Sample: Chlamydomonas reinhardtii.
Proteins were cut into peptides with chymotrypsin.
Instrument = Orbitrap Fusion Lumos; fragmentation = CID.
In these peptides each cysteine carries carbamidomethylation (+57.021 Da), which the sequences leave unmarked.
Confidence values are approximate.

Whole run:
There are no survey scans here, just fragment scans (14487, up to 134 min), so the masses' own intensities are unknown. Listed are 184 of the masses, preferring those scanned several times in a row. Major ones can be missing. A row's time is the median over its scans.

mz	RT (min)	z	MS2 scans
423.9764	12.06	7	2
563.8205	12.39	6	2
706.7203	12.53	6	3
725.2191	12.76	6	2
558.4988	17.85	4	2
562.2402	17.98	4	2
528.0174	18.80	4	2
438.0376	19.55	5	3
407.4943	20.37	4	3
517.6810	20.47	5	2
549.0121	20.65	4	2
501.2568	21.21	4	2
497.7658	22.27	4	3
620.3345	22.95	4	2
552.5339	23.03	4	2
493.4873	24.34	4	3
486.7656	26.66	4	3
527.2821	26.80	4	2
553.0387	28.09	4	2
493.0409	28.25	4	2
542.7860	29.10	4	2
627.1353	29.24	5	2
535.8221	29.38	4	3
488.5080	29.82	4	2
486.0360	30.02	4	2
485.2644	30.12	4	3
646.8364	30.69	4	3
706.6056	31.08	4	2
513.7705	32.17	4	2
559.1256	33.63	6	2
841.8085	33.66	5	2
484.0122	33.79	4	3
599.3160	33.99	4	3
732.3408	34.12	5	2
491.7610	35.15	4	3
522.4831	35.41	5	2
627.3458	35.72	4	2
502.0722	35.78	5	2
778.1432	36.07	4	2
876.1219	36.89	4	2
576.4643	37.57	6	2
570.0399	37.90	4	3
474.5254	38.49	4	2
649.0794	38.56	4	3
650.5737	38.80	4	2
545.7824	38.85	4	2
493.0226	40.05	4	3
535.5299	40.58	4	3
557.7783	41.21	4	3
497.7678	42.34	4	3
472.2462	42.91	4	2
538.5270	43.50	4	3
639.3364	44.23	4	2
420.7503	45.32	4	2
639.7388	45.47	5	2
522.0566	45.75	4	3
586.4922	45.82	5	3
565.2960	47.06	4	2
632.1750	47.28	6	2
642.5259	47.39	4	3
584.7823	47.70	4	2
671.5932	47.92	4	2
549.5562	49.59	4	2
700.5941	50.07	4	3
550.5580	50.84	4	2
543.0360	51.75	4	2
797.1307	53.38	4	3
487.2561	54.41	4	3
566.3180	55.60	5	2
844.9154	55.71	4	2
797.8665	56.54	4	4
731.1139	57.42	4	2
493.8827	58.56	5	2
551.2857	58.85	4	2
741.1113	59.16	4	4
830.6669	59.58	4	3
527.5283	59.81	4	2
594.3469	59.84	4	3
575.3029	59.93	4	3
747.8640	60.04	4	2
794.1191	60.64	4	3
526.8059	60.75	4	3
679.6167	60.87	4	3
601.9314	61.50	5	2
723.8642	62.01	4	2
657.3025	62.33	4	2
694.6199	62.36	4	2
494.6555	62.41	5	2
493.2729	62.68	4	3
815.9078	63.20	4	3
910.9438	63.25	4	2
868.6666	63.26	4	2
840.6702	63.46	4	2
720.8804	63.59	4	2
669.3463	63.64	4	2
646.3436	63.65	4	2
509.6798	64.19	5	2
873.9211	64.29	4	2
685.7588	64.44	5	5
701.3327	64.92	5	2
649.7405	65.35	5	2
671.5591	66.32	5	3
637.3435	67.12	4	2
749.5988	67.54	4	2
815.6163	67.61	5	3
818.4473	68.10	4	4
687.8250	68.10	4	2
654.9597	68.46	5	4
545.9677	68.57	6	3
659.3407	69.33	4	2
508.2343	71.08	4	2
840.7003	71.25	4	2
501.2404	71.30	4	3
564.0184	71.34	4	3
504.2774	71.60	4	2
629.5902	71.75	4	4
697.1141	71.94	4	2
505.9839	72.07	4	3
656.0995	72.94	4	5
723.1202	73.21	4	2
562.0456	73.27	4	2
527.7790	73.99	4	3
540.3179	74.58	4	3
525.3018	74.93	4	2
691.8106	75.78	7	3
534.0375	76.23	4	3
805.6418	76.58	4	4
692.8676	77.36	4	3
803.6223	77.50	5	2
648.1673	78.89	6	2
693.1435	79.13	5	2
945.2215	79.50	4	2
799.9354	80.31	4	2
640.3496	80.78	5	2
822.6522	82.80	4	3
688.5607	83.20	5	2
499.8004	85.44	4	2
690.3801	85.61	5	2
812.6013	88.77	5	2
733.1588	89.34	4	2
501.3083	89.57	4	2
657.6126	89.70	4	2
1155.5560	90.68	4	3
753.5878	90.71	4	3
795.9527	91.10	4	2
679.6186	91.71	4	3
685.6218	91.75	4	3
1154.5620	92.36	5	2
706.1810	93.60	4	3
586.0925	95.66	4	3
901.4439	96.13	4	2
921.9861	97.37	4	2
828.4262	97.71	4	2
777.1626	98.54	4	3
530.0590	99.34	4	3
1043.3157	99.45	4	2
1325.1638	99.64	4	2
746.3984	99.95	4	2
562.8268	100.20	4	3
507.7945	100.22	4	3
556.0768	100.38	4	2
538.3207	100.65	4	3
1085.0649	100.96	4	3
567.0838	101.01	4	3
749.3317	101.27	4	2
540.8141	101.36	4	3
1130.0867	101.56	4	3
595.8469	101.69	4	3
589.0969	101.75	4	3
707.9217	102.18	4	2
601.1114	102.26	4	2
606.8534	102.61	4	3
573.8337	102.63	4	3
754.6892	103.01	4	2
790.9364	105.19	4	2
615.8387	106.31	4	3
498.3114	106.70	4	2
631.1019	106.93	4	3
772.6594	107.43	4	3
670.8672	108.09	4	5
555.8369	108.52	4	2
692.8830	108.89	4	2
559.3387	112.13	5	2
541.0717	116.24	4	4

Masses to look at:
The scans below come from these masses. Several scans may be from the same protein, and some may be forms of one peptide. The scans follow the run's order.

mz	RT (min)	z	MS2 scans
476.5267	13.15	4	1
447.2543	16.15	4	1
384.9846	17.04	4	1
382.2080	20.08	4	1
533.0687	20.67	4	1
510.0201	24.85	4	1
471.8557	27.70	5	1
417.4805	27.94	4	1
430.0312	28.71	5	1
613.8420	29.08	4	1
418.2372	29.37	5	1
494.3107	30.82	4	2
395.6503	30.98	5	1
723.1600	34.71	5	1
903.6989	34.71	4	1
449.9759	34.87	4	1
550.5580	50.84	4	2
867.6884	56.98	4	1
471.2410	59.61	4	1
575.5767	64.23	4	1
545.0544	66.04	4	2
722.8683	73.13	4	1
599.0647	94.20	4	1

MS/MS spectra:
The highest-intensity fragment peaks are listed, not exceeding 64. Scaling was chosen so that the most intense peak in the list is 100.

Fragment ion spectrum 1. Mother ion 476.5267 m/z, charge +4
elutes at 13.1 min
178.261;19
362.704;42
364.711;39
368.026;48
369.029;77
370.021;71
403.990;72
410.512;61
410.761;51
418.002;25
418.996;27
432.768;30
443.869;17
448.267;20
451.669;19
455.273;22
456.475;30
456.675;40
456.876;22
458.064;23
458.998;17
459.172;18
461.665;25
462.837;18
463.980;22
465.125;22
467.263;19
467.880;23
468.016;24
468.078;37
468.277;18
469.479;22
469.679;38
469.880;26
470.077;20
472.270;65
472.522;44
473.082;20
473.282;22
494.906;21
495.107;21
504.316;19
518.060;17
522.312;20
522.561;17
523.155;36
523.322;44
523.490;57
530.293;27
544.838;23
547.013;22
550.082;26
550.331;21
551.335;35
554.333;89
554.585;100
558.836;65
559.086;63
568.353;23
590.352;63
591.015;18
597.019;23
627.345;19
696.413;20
Rank 1: VRQAINSGKPKPPPATKN
P(correct): 0.90
Ions assigned:
- y7++, 362.704
- b4, 455.273
- prec-NH3++++, 472.270
- prec-NH3++++ isotope, 472.522
- y5, 530.293
- b5-NH3, 551.335
- b5, 568.353
- b11++, 590.352
- b17+++, 591.015
- y6, 627.345

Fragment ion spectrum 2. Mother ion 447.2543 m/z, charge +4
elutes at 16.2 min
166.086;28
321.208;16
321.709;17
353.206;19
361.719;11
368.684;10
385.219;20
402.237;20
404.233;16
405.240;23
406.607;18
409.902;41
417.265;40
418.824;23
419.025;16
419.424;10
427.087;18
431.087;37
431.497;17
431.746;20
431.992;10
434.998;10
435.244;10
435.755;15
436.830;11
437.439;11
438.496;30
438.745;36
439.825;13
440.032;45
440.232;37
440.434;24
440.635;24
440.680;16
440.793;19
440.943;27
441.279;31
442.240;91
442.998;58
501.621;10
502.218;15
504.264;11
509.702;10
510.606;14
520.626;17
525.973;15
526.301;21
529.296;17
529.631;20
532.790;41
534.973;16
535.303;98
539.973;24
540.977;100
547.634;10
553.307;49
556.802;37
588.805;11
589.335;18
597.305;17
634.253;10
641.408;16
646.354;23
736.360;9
Rank 1: KKTHNLTVKPRDTTF
P(correct): 0.99
Ions assigned:
- y1, 166.086
- b6-NH3++, 353.206
- b6++, 361.719
- y6++, 368.684
- prec-NH3++++, 442.998
- y13+++, 510.606
- y9++, 532.790
- b14+++, 540.977
- y14+++, 553.307
- y10++, 589.335
- y11++, 646.354
- y6, 736.360

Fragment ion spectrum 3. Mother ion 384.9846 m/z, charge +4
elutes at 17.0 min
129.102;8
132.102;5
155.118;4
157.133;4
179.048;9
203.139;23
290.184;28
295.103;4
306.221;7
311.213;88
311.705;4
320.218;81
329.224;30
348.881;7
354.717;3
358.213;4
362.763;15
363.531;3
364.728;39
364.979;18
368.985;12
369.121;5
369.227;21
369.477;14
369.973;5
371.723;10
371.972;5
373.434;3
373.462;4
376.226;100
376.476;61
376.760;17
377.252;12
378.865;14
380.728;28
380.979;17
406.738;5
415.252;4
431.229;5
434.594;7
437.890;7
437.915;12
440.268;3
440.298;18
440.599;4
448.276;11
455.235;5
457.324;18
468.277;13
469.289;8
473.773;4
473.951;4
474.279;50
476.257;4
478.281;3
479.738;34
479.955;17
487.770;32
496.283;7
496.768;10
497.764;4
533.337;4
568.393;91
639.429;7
Rank 1: KM[Oxidation]PVKTKFLTKTV
P(correct): 0.90
Ions assigned:
- y6++, 354.717
- prec-CH4SO++++, 368.985
- prec-NH3++++, 380.728
- prec-NH3++++ isotope, 380.979
- b7-NH3++, 406.738
- b7++, 415.252
- b11+++, 440.268
- b11+++ isotope, 440.599
- y4, 448.276
- b4-NH3, 455.235
- y8++, 469.289
- b12+++, 473.951
- y9++, 533.337

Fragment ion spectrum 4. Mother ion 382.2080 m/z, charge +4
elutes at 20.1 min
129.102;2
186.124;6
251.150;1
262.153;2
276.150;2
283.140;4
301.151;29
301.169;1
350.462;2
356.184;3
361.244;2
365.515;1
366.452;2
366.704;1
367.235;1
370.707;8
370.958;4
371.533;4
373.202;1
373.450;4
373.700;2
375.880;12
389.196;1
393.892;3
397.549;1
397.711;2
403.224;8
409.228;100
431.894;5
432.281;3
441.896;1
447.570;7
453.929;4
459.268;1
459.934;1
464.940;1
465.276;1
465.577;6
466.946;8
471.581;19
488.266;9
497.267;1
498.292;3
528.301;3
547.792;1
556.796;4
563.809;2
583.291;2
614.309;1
Rank 1: GKDIHDKNWAKTL
P(correct): 0.99
Ions assigned:
- b2, 186.124
- internal IH, 251.150
- b5++, 276.150
- b3-H2O, 283.140
- b3, 301.151
- y5-NH3++, 301.169
- y3, 361.244
- b9+++, 365.515
- y6++, 366.704
- y9+++, 371.533
- b10+++, 389.196
- b7++, 397.711
- y10+++, 409.228
- b11+++, 431.894
- y4, 432.281
- y11+++, 447.570
- b12+++, 465.577
- y8++, 488.266
- y9-H2O++, 547.792
- y9++, 556.796
- b10++, 583.291

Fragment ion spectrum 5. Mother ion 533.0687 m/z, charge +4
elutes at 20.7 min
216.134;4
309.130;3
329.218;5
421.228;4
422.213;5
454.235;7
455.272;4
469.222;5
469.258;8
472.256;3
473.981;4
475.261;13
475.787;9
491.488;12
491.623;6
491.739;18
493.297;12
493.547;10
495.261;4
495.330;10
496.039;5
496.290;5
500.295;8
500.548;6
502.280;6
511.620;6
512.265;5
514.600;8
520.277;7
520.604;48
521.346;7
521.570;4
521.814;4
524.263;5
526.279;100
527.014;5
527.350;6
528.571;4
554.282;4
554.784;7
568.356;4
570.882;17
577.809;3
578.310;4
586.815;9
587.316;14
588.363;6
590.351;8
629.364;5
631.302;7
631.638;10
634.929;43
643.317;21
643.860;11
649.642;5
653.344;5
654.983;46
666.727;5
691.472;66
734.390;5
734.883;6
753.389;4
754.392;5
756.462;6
Relative to scan 1, the neutral mass is about 226.17 Da heavier. Recurring here: that scan's b4, b5 and b11++. Moved by the same mass, divided by the ion's charge: that scan's y5 to 756.462 (y7 here), y7++ to 475.787 (y9++ here).
Rank 1: VRQAINSGKPKPPPATKNIL
P(correct): 0.90
Ions assigned:
- b4, 455.272
- y9++, 475.787
- prec-H2O++++, 528.571
- b5, 568.356
- b11++, 590.351
- b19+++, 666.727
- y7, 756.462

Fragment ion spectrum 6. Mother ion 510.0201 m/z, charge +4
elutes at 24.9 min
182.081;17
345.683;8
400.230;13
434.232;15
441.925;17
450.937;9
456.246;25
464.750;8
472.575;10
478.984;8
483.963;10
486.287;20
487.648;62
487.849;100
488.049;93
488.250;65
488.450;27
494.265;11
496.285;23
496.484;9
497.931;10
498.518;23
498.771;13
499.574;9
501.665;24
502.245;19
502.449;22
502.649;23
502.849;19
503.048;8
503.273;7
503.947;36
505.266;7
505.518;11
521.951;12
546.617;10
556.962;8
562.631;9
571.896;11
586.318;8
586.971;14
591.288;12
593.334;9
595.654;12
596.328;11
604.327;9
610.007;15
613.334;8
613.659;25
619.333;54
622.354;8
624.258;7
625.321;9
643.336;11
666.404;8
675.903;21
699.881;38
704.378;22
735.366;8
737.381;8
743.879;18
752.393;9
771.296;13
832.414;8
Rank 1: KRDTEGSIKAVDDAKVAAY
P(correct): 0.90
Ions assigned:
- y1, 182.081
- b3, 400.230
- b12+++, 434.232
- b13+++, 472.575
- prec-H2O++++, 505.518
- y16+++, 546.617
- b11++, 593.334
- b17+++, 595.654
- b18+++, 619.333
- y6, 622.354
- y14++, 704.378
- b14-NH3++, 735.366
- y7, 737.381
- b14++, 743.879

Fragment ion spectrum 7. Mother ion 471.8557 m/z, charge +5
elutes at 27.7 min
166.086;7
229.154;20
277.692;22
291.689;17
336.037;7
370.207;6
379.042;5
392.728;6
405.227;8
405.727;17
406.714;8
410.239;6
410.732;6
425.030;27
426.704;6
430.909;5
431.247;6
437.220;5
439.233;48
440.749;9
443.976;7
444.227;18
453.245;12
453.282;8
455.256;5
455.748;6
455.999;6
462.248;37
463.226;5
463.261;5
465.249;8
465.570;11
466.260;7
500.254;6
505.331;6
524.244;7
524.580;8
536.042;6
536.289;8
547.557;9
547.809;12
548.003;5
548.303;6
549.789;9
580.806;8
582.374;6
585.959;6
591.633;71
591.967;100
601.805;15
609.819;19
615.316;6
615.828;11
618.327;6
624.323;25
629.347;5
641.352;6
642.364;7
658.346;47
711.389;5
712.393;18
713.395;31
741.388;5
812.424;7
Rank 1: none found

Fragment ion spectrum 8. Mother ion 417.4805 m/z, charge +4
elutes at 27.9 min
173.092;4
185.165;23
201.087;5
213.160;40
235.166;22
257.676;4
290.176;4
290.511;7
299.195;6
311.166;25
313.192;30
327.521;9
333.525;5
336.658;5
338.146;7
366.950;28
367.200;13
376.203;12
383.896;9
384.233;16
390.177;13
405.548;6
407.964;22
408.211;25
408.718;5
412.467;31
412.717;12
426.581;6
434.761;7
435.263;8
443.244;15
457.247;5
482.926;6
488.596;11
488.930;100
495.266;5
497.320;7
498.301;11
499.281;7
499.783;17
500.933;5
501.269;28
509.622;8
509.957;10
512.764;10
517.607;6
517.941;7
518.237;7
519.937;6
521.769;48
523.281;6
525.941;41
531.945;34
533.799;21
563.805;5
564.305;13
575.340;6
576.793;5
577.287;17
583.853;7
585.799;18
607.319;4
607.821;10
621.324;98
Rank 1: VRQLQEKLPGQSHF
P(correct): 0.99
Ions assigned:
- b5++, 313.192
- y6++, 336.658
- b10+++, 383.896
- b3, 384.233
- y3, 390.177
- b11+++, 426.581
- y8++, 457.247
- b4, 497.320
- b8++, 498.301
- y9-H2O++, 512.764
- y4, 518.237
- y9++, 521.769
- y13+++, 523.281
- b10++, 575.340
- y10-H2O++, 576.793
- y10-NH3++, 577.287
- y10++, 585.799

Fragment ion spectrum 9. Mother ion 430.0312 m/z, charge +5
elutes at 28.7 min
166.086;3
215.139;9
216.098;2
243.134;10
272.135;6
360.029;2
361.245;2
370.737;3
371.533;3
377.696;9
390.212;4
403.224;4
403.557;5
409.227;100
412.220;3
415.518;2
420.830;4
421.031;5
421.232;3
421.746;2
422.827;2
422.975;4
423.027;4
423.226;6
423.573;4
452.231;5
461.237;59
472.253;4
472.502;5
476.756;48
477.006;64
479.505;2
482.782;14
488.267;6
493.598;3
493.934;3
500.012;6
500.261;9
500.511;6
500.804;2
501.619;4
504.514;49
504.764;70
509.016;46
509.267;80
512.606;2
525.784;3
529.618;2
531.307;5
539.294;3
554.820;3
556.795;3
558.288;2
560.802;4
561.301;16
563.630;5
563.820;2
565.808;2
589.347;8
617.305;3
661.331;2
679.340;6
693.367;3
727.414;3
Against scan 4, this peptide measures about 620.32 Da heavier. Recurring here: that scan's y3, y8++, y9++, y9+++ and y10+++.
Rank 1: IESKYGKDIHDKNWAKTL
P(correct): 0.90
Ions assigned:
- a2, 215.139
- b2, 243.134
- y3, 361.245
- y9+++, 371.533
- y10+++, 409.227
- y7-H2O++, 421.746
- b8-H2O++, 452.231
- b8++, 461.237
- b12+++, 472.253
- y8++, 488.267
- internal KNWA, 500.261
- y9++, 556.795
- y14+++, 563.630

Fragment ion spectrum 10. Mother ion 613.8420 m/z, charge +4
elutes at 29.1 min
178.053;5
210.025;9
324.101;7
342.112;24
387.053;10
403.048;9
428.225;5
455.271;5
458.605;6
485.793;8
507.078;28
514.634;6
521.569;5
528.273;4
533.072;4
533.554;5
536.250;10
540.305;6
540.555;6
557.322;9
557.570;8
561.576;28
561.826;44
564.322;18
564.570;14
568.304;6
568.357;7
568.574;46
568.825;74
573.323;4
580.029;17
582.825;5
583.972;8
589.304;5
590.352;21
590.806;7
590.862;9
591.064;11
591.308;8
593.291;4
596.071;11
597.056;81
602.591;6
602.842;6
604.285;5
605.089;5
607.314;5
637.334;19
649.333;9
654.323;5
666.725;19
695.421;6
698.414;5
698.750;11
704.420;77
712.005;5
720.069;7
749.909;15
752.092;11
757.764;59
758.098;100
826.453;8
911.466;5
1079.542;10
Relative to scan 5, the neutral mass is about 323.09 Da heavier. Shared peaks include scan 5's b4, b5, b11++ and b19+++. Shifted by that mass, divided by the ion's charge: that scan's y9++ to 637.334 (y11++ here).
Rank 1: VRQAINSGKPKPPPATKNILCY
P(correct): 0.90
Ions assigned:
- y2-H2O, 324.101
- y2, 342.112
- b4, 455.271
- b13+++, 458.605
- b15+++, 514.634
- b5, 568.357
- b11++, 590.352
- y11++, 637.334
- b19+++, 666.725
- b20+++, 704.420
- y13++, 749.909
- b21+++, 757.764
- b21+++ isotope, 758.098
- b8, 826.453
- y7, 911.466

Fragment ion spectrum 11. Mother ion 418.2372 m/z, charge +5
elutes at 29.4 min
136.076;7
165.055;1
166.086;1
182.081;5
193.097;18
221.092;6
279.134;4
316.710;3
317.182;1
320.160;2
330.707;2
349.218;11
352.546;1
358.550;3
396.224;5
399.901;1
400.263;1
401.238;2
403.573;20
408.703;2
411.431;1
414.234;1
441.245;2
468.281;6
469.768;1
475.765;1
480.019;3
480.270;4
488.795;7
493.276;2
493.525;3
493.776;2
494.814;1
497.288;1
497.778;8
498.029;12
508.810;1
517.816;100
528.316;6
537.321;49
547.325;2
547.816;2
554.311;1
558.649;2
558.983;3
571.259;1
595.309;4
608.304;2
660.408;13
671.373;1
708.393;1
Rank 1: VAKDPSGKPINVLEQHIKN
P(correct): 0.60
Other contenders: something unlisted - 0.40
Ions assigned:
- b4-H2O, 396.224
- b4, 414.234
- y7++, 441.245
- b5-H2O, 493.276
- b10++, 497.288
- b11++, 554.311
- y15+++, 558.649
- y15+++ isotope, 558.983

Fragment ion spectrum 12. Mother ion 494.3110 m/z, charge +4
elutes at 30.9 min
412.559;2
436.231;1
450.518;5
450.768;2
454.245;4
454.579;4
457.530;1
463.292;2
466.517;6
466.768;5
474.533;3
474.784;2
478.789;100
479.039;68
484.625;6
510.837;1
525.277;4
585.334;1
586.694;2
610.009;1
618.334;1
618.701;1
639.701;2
Rank 1: AKQPAQKLAVGIKAVPNKL
P(correct): 0.60
Other contenders: something unlisted - 0.40
Ions assigned: -

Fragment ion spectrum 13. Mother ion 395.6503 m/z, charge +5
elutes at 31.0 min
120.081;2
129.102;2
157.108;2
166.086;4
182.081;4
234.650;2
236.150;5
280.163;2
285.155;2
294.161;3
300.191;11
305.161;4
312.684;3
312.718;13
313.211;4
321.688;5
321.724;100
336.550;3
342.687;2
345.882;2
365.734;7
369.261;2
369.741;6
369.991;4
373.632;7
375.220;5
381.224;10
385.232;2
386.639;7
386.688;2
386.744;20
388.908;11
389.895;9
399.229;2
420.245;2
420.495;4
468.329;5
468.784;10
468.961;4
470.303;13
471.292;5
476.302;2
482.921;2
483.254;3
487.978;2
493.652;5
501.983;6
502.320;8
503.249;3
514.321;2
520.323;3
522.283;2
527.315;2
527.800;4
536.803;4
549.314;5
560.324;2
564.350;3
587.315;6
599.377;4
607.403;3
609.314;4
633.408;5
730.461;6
Rank 1: AKQPAQKLAVGIKAVPNKL
P(correct): 0.85
Other contenders: something unlisted - 0.15
Ions assigned:
- y4++, 236.150
- b10+++, 345.882
- b9++, 468.784
- b14+++, 468.961
- y9++, 470.303
- y4, 471.292
- y14+++, 493.652
- b15+++, 501.983
- b15+++ isotope, 502.320

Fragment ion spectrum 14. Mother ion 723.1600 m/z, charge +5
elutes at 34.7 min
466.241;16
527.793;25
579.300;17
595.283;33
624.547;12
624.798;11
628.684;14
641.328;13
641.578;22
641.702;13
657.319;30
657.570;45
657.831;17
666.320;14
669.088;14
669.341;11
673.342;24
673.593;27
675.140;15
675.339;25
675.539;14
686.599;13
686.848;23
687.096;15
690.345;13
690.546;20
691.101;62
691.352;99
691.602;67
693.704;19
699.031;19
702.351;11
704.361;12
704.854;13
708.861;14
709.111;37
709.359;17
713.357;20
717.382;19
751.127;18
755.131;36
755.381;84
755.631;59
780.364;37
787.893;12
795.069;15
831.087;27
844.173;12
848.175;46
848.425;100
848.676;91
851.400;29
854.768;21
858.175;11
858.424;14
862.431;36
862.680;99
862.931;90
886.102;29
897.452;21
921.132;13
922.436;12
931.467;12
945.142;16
Rank 1: QAQRAAQQDVGGVDRRASTVPGNGAAQAANAESRGF
P(correct): 0.90
Ions assigned:
- y4, 466.241
- y5, 595.283
- y6, 666.320
- b20+++, 699.031
- y7, 780.364
- b25+++, 831.087
- y8, 851.400
- b26+++, 854.768
- b27+++, 897.452
- b28+++, 921.132
- y9, 922.436

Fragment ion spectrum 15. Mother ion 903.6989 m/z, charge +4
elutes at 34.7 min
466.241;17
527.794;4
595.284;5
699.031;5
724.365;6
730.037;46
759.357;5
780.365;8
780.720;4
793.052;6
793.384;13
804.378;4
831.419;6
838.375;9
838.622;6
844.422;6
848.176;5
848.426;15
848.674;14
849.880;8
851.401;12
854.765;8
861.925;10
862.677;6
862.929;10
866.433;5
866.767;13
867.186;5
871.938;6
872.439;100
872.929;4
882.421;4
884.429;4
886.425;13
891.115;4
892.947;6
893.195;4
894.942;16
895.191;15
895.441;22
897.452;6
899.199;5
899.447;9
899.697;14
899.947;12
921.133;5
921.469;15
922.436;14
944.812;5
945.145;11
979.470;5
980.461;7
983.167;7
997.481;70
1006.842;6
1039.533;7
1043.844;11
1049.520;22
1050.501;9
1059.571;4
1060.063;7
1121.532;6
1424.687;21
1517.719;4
Same neutral mass as scan 14, at another charge and at about the same time. Recurring here: scan 14's b26+++, b27+++, b28+++, y4, y5, y7, y8 and y9.
Rank 1: QAQRAAQQDVGGVDRRASTVPGNGAAQAANAESRGF
P(correct): 0.90
Ions assigned:
- y4, 466.241
- y5, 595.284
- b20+++, 699.031
- y22+++, 730.037
- y16++, 759.357
- y7, 780.365
- y8, 851.401
- b26+++, 854.765
- y27+++, 872.439
- b27+++, 897.452
- prec-H2O++++, 899.199
- prec-NH3++++, 899.447
- prec-NH3++++ isotope, 899.697
- prec-NH3++++ 2nd isotope, 899.947
- b28+++, 921.133
- b28+++ isotope, 921.469
- y9, 922.436
- b29+++, 944.812
- b29+++ isotope, 945.145
- b9-H2O, 979.470
- b9-NH3, 980.461
- b9, 997.481
- b20-NH3++, 1039.533
- b32+++, 1049.520
- y10, 1050.501
- y11, 1121.532
- b14, 1424.687
- y16, 1517.719

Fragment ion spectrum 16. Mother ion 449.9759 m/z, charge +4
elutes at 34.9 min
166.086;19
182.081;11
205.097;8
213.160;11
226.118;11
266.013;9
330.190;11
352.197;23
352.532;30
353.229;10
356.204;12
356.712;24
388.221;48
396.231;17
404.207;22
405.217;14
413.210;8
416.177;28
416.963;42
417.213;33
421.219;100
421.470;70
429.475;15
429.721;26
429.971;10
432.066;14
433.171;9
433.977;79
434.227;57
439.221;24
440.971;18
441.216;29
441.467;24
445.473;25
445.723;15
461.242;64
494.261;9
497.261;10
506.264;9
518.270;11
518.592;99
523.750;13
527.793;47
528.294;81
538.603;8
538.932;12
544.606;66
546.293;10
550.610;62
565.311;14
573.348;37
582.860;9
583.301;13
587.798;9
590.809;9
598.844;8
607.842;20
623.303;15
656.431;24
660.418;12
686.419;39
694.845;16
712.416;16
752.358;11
Rank 1: DKGDVERM[Oxidation]VKEAEKF
P(correct): 0.99
Ions assigned:
- y1, 166.086
- b2-H2O, 226.118
- y3-H2O, 405.217
- b4, 416.177
- y14++++, 421.219
- y14++++ isotope, 421.470
- prec-CH4SO++++, 433.977
- prec-CH4SO++++ isotope, 434.227
- prec-H2O++++, 445.473
- prec-NH3++++, 445.723
- y11+++, 461.242
- y4, 494.261
- y13+++, 518.592
- b9++, 523.750
- b14+++, 544.606
- b10++, 587.798
- y5, 623.303
- b13++, 752.358

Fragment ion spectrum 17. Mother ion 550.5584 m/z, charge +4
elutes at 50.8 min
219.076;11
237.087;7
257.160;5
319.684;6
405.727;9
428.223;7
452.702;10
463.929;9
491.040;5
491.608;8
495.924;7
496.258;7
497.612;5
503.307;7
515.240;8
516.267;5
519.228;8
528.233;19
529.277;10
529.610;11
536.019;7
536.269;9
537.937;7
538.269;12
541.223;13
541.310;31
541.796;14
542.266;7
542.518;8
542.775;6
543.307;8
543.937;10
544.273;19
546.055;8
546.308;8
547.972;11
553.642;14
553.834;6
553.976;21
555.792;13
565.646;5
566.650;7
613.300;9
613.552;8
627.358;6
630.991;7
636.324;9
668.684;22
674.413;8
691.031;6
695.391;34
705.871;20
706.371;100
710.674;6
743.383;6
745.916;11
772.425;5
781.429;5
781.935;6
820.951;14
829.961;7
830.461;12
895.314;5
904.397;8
Rank 1: ERAALPATPEEERKKLLTF
P(correct): 0.90
Ions assigned:
- b6++, 319.684
- b8++, 405.727
- b4, 428.223
- y11+++, 463.929
- y12+++, 497.612
- b5, 541.310
- prec-H2O++++, 546.055
- prec-NH3++++, 546.308
- y14+++, 553.642
- y14+++ isotope, 553.976
- y11++, 695.391
- y12++, 745.916
- y13-H2O++, 772.425
- y13++, 781.429
- y13++ isotope, 781.935
- y14-H2O++, 820.951
- y14++, 829.961
- y14++ isotope, 830.461

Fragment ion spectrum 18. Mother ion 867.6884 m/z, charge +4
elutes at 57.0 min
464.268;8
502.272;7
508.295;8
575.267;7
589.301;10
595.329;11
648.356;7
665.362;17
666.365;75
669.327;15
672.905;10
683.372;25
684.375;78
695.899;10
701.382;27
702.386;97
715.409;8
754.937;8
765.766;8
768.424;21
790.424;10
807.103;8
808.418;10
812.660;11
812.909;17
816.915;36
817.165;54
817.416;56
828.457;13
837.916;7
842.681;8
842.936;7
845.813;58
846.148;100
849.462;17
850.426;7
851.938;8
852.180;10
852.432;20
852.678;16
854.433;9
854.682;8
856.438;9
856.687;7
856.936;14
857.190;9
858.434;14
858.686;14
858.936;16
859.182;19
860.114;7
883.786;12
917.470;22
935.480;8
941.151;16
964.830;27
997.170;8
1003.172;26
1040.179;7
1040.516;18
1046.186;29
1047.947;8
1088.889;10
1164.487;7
Rank 1: TTKEDAATACDKLNNSQIDGRTISVRLDRFA picked at isotope +1
P(correct): 0.90
Ions assigned:
- y12+++, 464.268
- b5, 575.267
- y12++, 695.899
- y20+++, 768.424
- y29++++, 816.915
- y29++++ isotope, 817.165
- y29++++ 2nd isotope, 817.416
- y22+++, 860.114
- y23+++, 883.786
- y24+++, 917.470
- y25+++, 941.151
- y26+++, 964.830
- y27+++, 1003.172
- y28+++, 1046.186
- y29+++, 1088.889
- b11, 1164.487

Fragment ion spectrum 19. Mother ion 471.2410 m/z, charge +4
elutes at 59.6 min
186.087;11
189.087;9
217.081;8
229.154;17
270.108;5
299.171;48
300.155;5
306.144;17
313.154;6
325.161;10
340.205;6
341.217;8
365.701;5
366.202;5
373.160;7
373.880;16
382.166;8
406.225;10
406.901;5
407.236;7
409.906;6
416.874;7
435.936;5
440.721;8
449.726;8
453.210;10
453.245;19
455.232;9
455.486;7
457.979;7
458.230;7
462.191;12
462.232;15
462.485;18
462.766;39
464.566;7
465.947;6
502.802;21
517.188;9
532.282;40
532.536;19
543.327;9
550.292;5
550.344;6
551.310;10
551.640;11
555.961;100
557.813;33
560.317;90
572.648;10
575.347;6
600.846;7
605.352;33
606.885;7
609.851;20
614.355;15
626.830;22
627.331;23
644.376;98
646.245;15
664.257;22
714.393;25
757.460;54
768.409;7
Rank 1: DTANDFVDGALAGGKKRF
P(correct): 0.90
Ions assigned:
- internal AGG, 186.087
- a2, 189.087
- b2, 217.081
- b3-H2O, 270.108
- internal LAGG, 299.171
- y11+++, 373.880
- y12+++, 406.901
- y12+++ isotope, 407.236
- y10++, 502.802
- b5, 517.188
- y15+++, 532.282
- y11-H2O++, 551.310
- y16+++, 555.961
- y11++, 560.317
- y12-H2O++, 600.846
- y12++, 609.851
- b6-H2O, 646.245
- b6, 664.257

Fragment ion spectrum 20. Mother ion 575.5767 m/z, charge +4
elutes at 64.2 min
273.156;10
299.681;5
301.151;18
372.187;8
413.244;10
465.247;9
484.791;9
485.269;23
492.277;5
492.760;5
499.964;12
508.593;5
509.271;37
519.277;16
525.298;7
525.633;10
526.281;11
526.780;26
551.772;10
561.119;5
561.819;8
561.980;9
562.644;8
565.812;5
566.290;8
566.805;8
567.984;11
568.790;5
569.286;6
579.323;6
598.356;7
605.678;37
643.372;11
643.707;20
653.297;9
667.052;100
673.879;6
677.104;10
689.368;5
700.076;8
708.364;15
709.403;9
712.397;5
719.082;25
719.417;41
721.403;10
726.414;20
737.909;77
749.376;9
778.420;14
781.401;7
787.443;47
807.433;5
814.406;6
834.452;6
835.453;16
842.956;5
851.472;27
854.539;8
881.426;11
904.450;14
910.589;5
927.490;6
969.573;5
Rank 1: SGGVAIIQVGAQTETELKEKKL
P(correct): 0.90
Ions assigned:
- a4, 273.156
- b4, 301.151
- b5, 372.187
- b6, 485.269
- y13+++, 492.277
- y14+++, 525.298
- y14+++ isotope, 525.633
- y15+++, 567.984
- b7, 598.356
- y16+++, 605.678
- y17+++, 643.372
- y17+++ isotope, 643.707
- y18+++, 667.052
- y11++, 673.879
- y19+++, 700.076
- y12++, 709.403
- y20+++, 719.082
- y20+++ isotope, 719.417
- b8, 726.414
- y13++, 737.909
- y14++, 787.443
- y15-NH3++, 842.956
- y15++, 851.472

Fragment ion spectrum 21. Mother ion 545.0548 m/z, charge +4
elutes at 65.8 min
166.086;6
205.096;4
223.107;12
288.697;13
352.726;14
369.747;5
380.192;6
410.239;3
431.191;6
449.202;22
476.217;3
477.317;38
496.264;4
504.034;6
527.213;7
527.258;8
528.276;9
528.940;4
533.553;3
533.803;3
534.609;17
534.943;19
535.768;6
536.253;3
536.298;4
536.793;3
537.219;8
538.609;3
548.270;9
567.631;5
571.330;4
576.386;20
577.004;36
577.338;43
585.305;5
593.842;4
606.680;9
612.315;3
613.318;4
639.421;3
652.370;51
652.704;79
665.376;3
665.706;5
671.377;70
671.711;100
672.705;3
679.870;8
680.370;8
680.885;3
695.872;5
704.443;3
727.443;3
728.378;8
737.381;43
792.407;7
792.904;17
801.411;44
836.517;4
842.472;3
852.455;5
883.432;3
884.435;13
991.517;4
Rank 1: HLIIVQDGDPTKKIAVPEGF
P(correct): 0.90
Ions assigned:
- y1, 166.086
- y2-H2O, 205.096
- y2, 223.107
- b5++, 288.697
- b6++, 352.726
- b7++, 410.239
- y4-H2O, 431.191
- y4, 449.202
- b4, 477.317
- b9++, 496.264
- y15+++, 534.609
- y15+++ isotope, 534.943
- y5, 548.270
- y16+++, 567.631
- b5, 576.386
- b16+++, 577.004
- b16+++ isotope, 577.338
- y11++, 593.842
- internal PTKKIA, 639.421
- b18+++, 652.370
- b18+++ isotope, 652.704
- b19+++, 671.377
- b19+++ isotope, 671.711
- y13++, 679.870
- y13++ isotope, 680.370
- b6, 704.443
- y14-H2O++, 728.378
- y14++, 737.381
- y15-H2O++, 792.407
- y15-NH3++, 792.904
- y15++, 801.411
- y8-H2O, 842.472
- b9, 991.517

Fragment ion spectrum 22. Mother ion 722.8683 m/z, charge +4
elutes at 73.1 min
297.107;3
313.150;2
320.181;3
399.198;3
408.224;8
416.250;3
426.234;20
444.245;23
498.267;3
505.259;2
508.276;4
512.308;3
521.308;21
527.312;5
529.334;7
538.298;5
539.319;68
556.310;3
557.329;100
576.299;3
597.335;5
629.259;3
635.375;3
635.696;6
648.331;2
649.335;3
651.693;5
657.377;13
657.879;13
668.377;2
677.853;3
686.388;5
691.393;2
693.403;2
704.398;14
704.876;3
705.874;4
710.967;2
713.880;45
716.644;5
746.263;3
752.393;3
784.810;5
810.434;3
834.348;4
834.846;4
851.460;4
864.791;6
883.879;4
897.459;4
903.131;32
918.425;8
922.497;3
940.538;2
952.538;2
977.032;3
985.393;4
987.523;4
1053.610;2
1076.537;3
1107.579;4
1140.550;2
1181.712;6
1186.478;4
Rank 1: LLADVVVTEIPEKEKAPAPAAGGGDYDY
P(correct): 0.90
Ions assigned:
- y2, 297.107
- b5, 512.308
- b20+++, 691.393
- y7, 746.263
- b25+++, 810.434
- b26+++, 864.791
- b27+++, 903.131
- y18++, 918.425
- b9, 940.538
- b18++, 952.538
- y10, 985.393
- b10, 1053.610

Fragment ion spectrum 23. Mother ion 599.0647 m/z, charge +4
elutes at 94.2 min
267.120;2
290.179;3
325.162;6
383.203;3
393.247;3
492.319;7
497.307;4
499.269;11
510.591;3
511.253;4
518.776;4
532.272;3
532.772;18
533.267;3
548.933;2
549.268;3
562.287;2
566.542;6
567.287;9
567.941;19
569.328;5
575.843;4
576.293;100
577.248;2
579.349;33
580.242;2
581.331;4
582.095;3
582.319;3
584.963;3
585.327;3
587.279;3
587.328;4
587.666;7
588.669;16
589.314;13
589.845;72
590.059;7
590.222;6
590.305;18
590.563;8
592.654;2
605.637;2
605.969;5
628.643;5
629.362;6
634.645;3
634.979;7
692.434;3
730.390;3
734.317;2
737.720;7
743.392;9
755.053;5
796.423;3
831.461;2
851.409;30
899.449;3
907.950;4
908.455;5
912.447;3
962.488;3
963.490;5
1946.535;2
Rank 1: DAQDLNKELKNIM[Oxidation]DGLSVKVF
P(correct): 0.90
Ions assigned:
- y5++, 290.179
- y3, 393.247
- y4, 492.319
- b13+++, 510.591
- b14+++, 548.933
- b14+++ isotope, 549.268
- b15+++, 567.941
- y5, 579.349
- b16+++, 605.637
- b17+++, 634.645
- y6, 692.434
- b20+++, 743.392
- y14-NH3++, 796.423
- b15++, 851.409
- b16++, 907.950
- b16++ isotope, 908.455

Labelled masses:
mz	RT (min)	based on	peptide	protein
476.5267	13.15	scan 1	VRQAINSGKPKPPPATKN	Uncharacterized protein (A8HQC6)
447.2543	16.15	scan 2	KKTHNLTVKPRDTTF	NAD(P)-binding domain-containing protein (A0A2K3DN68)
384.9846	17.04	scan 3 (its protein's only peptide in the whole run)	KM[Oxidation]PVKTKFLTKTV	rpl16 (rests on one peptide)
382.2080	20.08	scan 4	GKDIHDKNWAKTL	Uncharacterized protein (A8HRZ0)
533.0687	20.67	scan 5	VRQAINSGKPKPPPATKNIL	Uncharacterized protein (A8HQC6)
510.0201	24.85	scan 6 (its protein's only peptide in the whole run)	KRDTEGSIKAVDDAKVAAY	CCT-theta (A8IF08) (rests on one peptide)
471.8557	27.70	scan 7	unassigned	-
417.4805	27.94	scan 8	VRQLQEKLPGQSHF	NADH:ubiquinone reductase (non-electrogenic) (A0A2K3CNE3)
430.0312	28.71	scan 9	IESKYGKDIHDKNWAKTL	Uncharacterized protein (A8HRZ0)
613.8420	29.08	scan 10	VRQAINSGKPKPPPATKNILCY	Uncharacterized protein (A8HQC6)
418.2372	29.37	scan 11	VAKDPSGKPINVLEQHIKN (uncertain)	EZY11, if the peptide is right
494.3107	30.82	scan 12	AKQPAQKLAVGIKAVPNKL (uncertain)	Uncharacterized protein (A8HVP7), if the peptide is right
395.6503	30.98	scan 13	AKQPAQKLAVGIKAVPNKL	Uncharacterized protein (A8HVP7)
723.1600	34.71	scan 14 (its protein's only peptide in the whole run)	QAQRAAQQDVGGVDRRASTVPGNGAAQAANAESRGF	SH2 domain-containing protein (A0A2K3D274) (rests on one peptide)
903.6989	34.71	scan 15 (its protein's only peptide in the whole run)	QAQRAAQQDVGGVDRRASTVPGNGAAQAANAESRGF	SH2 domain-containing protein (A0A2K3D274) (rests on one peptide)
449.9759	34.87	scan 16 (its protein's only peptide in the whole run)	DKGDVERM[Oxidation]VKEAEKF	Uncharacterized protein (A8HYV3) (rests on one peptide)
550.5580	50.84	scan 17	ERAALPATPEEERKKLLTF	NADH:ubiquinone reductase (non-electrogenic) (A0A2K3CNE3)
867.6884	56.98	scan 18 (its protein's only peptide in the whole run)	TTKEDAATACDKLNNSQIDGRTISVRLDRFA picked at isotope +1	Nab1 (rests on one peptide)
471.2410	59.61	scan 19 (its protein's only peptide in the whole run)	DTANDFVDGALAGGKKRF	Prostaglandin E synthase 2 (A0A2K3DIW8) (rests on one peptide)
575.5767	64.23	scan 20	SGGVAIIQVGAQTETELKEKKL	Uncharacterized protein (A8ITH8)
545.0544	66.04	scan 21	HLIIVQDGDPTKKIAVPEGF	EZY11
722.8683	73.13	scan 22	LLADVVVTEIPEKEKAPAPAAGGGDYDY	Uncharacterized protein (A8ITH8)
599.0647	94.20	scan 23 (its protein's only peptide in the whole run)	DAQDLNKELKNIM[Oxidation]DGLSVKVF	DNA topoisomerase I (A0A2K3DXL6) (rests on one peptide)

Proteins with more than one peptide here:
- Scans 1, 5 and 10: 3 peptides of Uncharacterized protein (CHLRE_01g028850v5, A8HQC6). These scans cover residues 101-122 of its 176 residues.
- Scans 4 and 9: 2 peptides of Uncharacterized protein (CHLRE_13g567450v5, A8HRZ0). These scans cover residues 76-93 of its 254 residues.
- Scans 8 and 17: 2 peptides of NADH:ubiquinone reductase (non-electrogenic) (CHLRE_19g750547v5, A0A2K3CNE3). These scans cover residues 226-244 and 356-369 of its 635 residues.
- Scans 20 and 22: 2 peptides of Uncharacterized protein (CHLRE_07g339150v5, A8ITH8). These scans cover residues 404-425 and 550-577 of its 577 residues.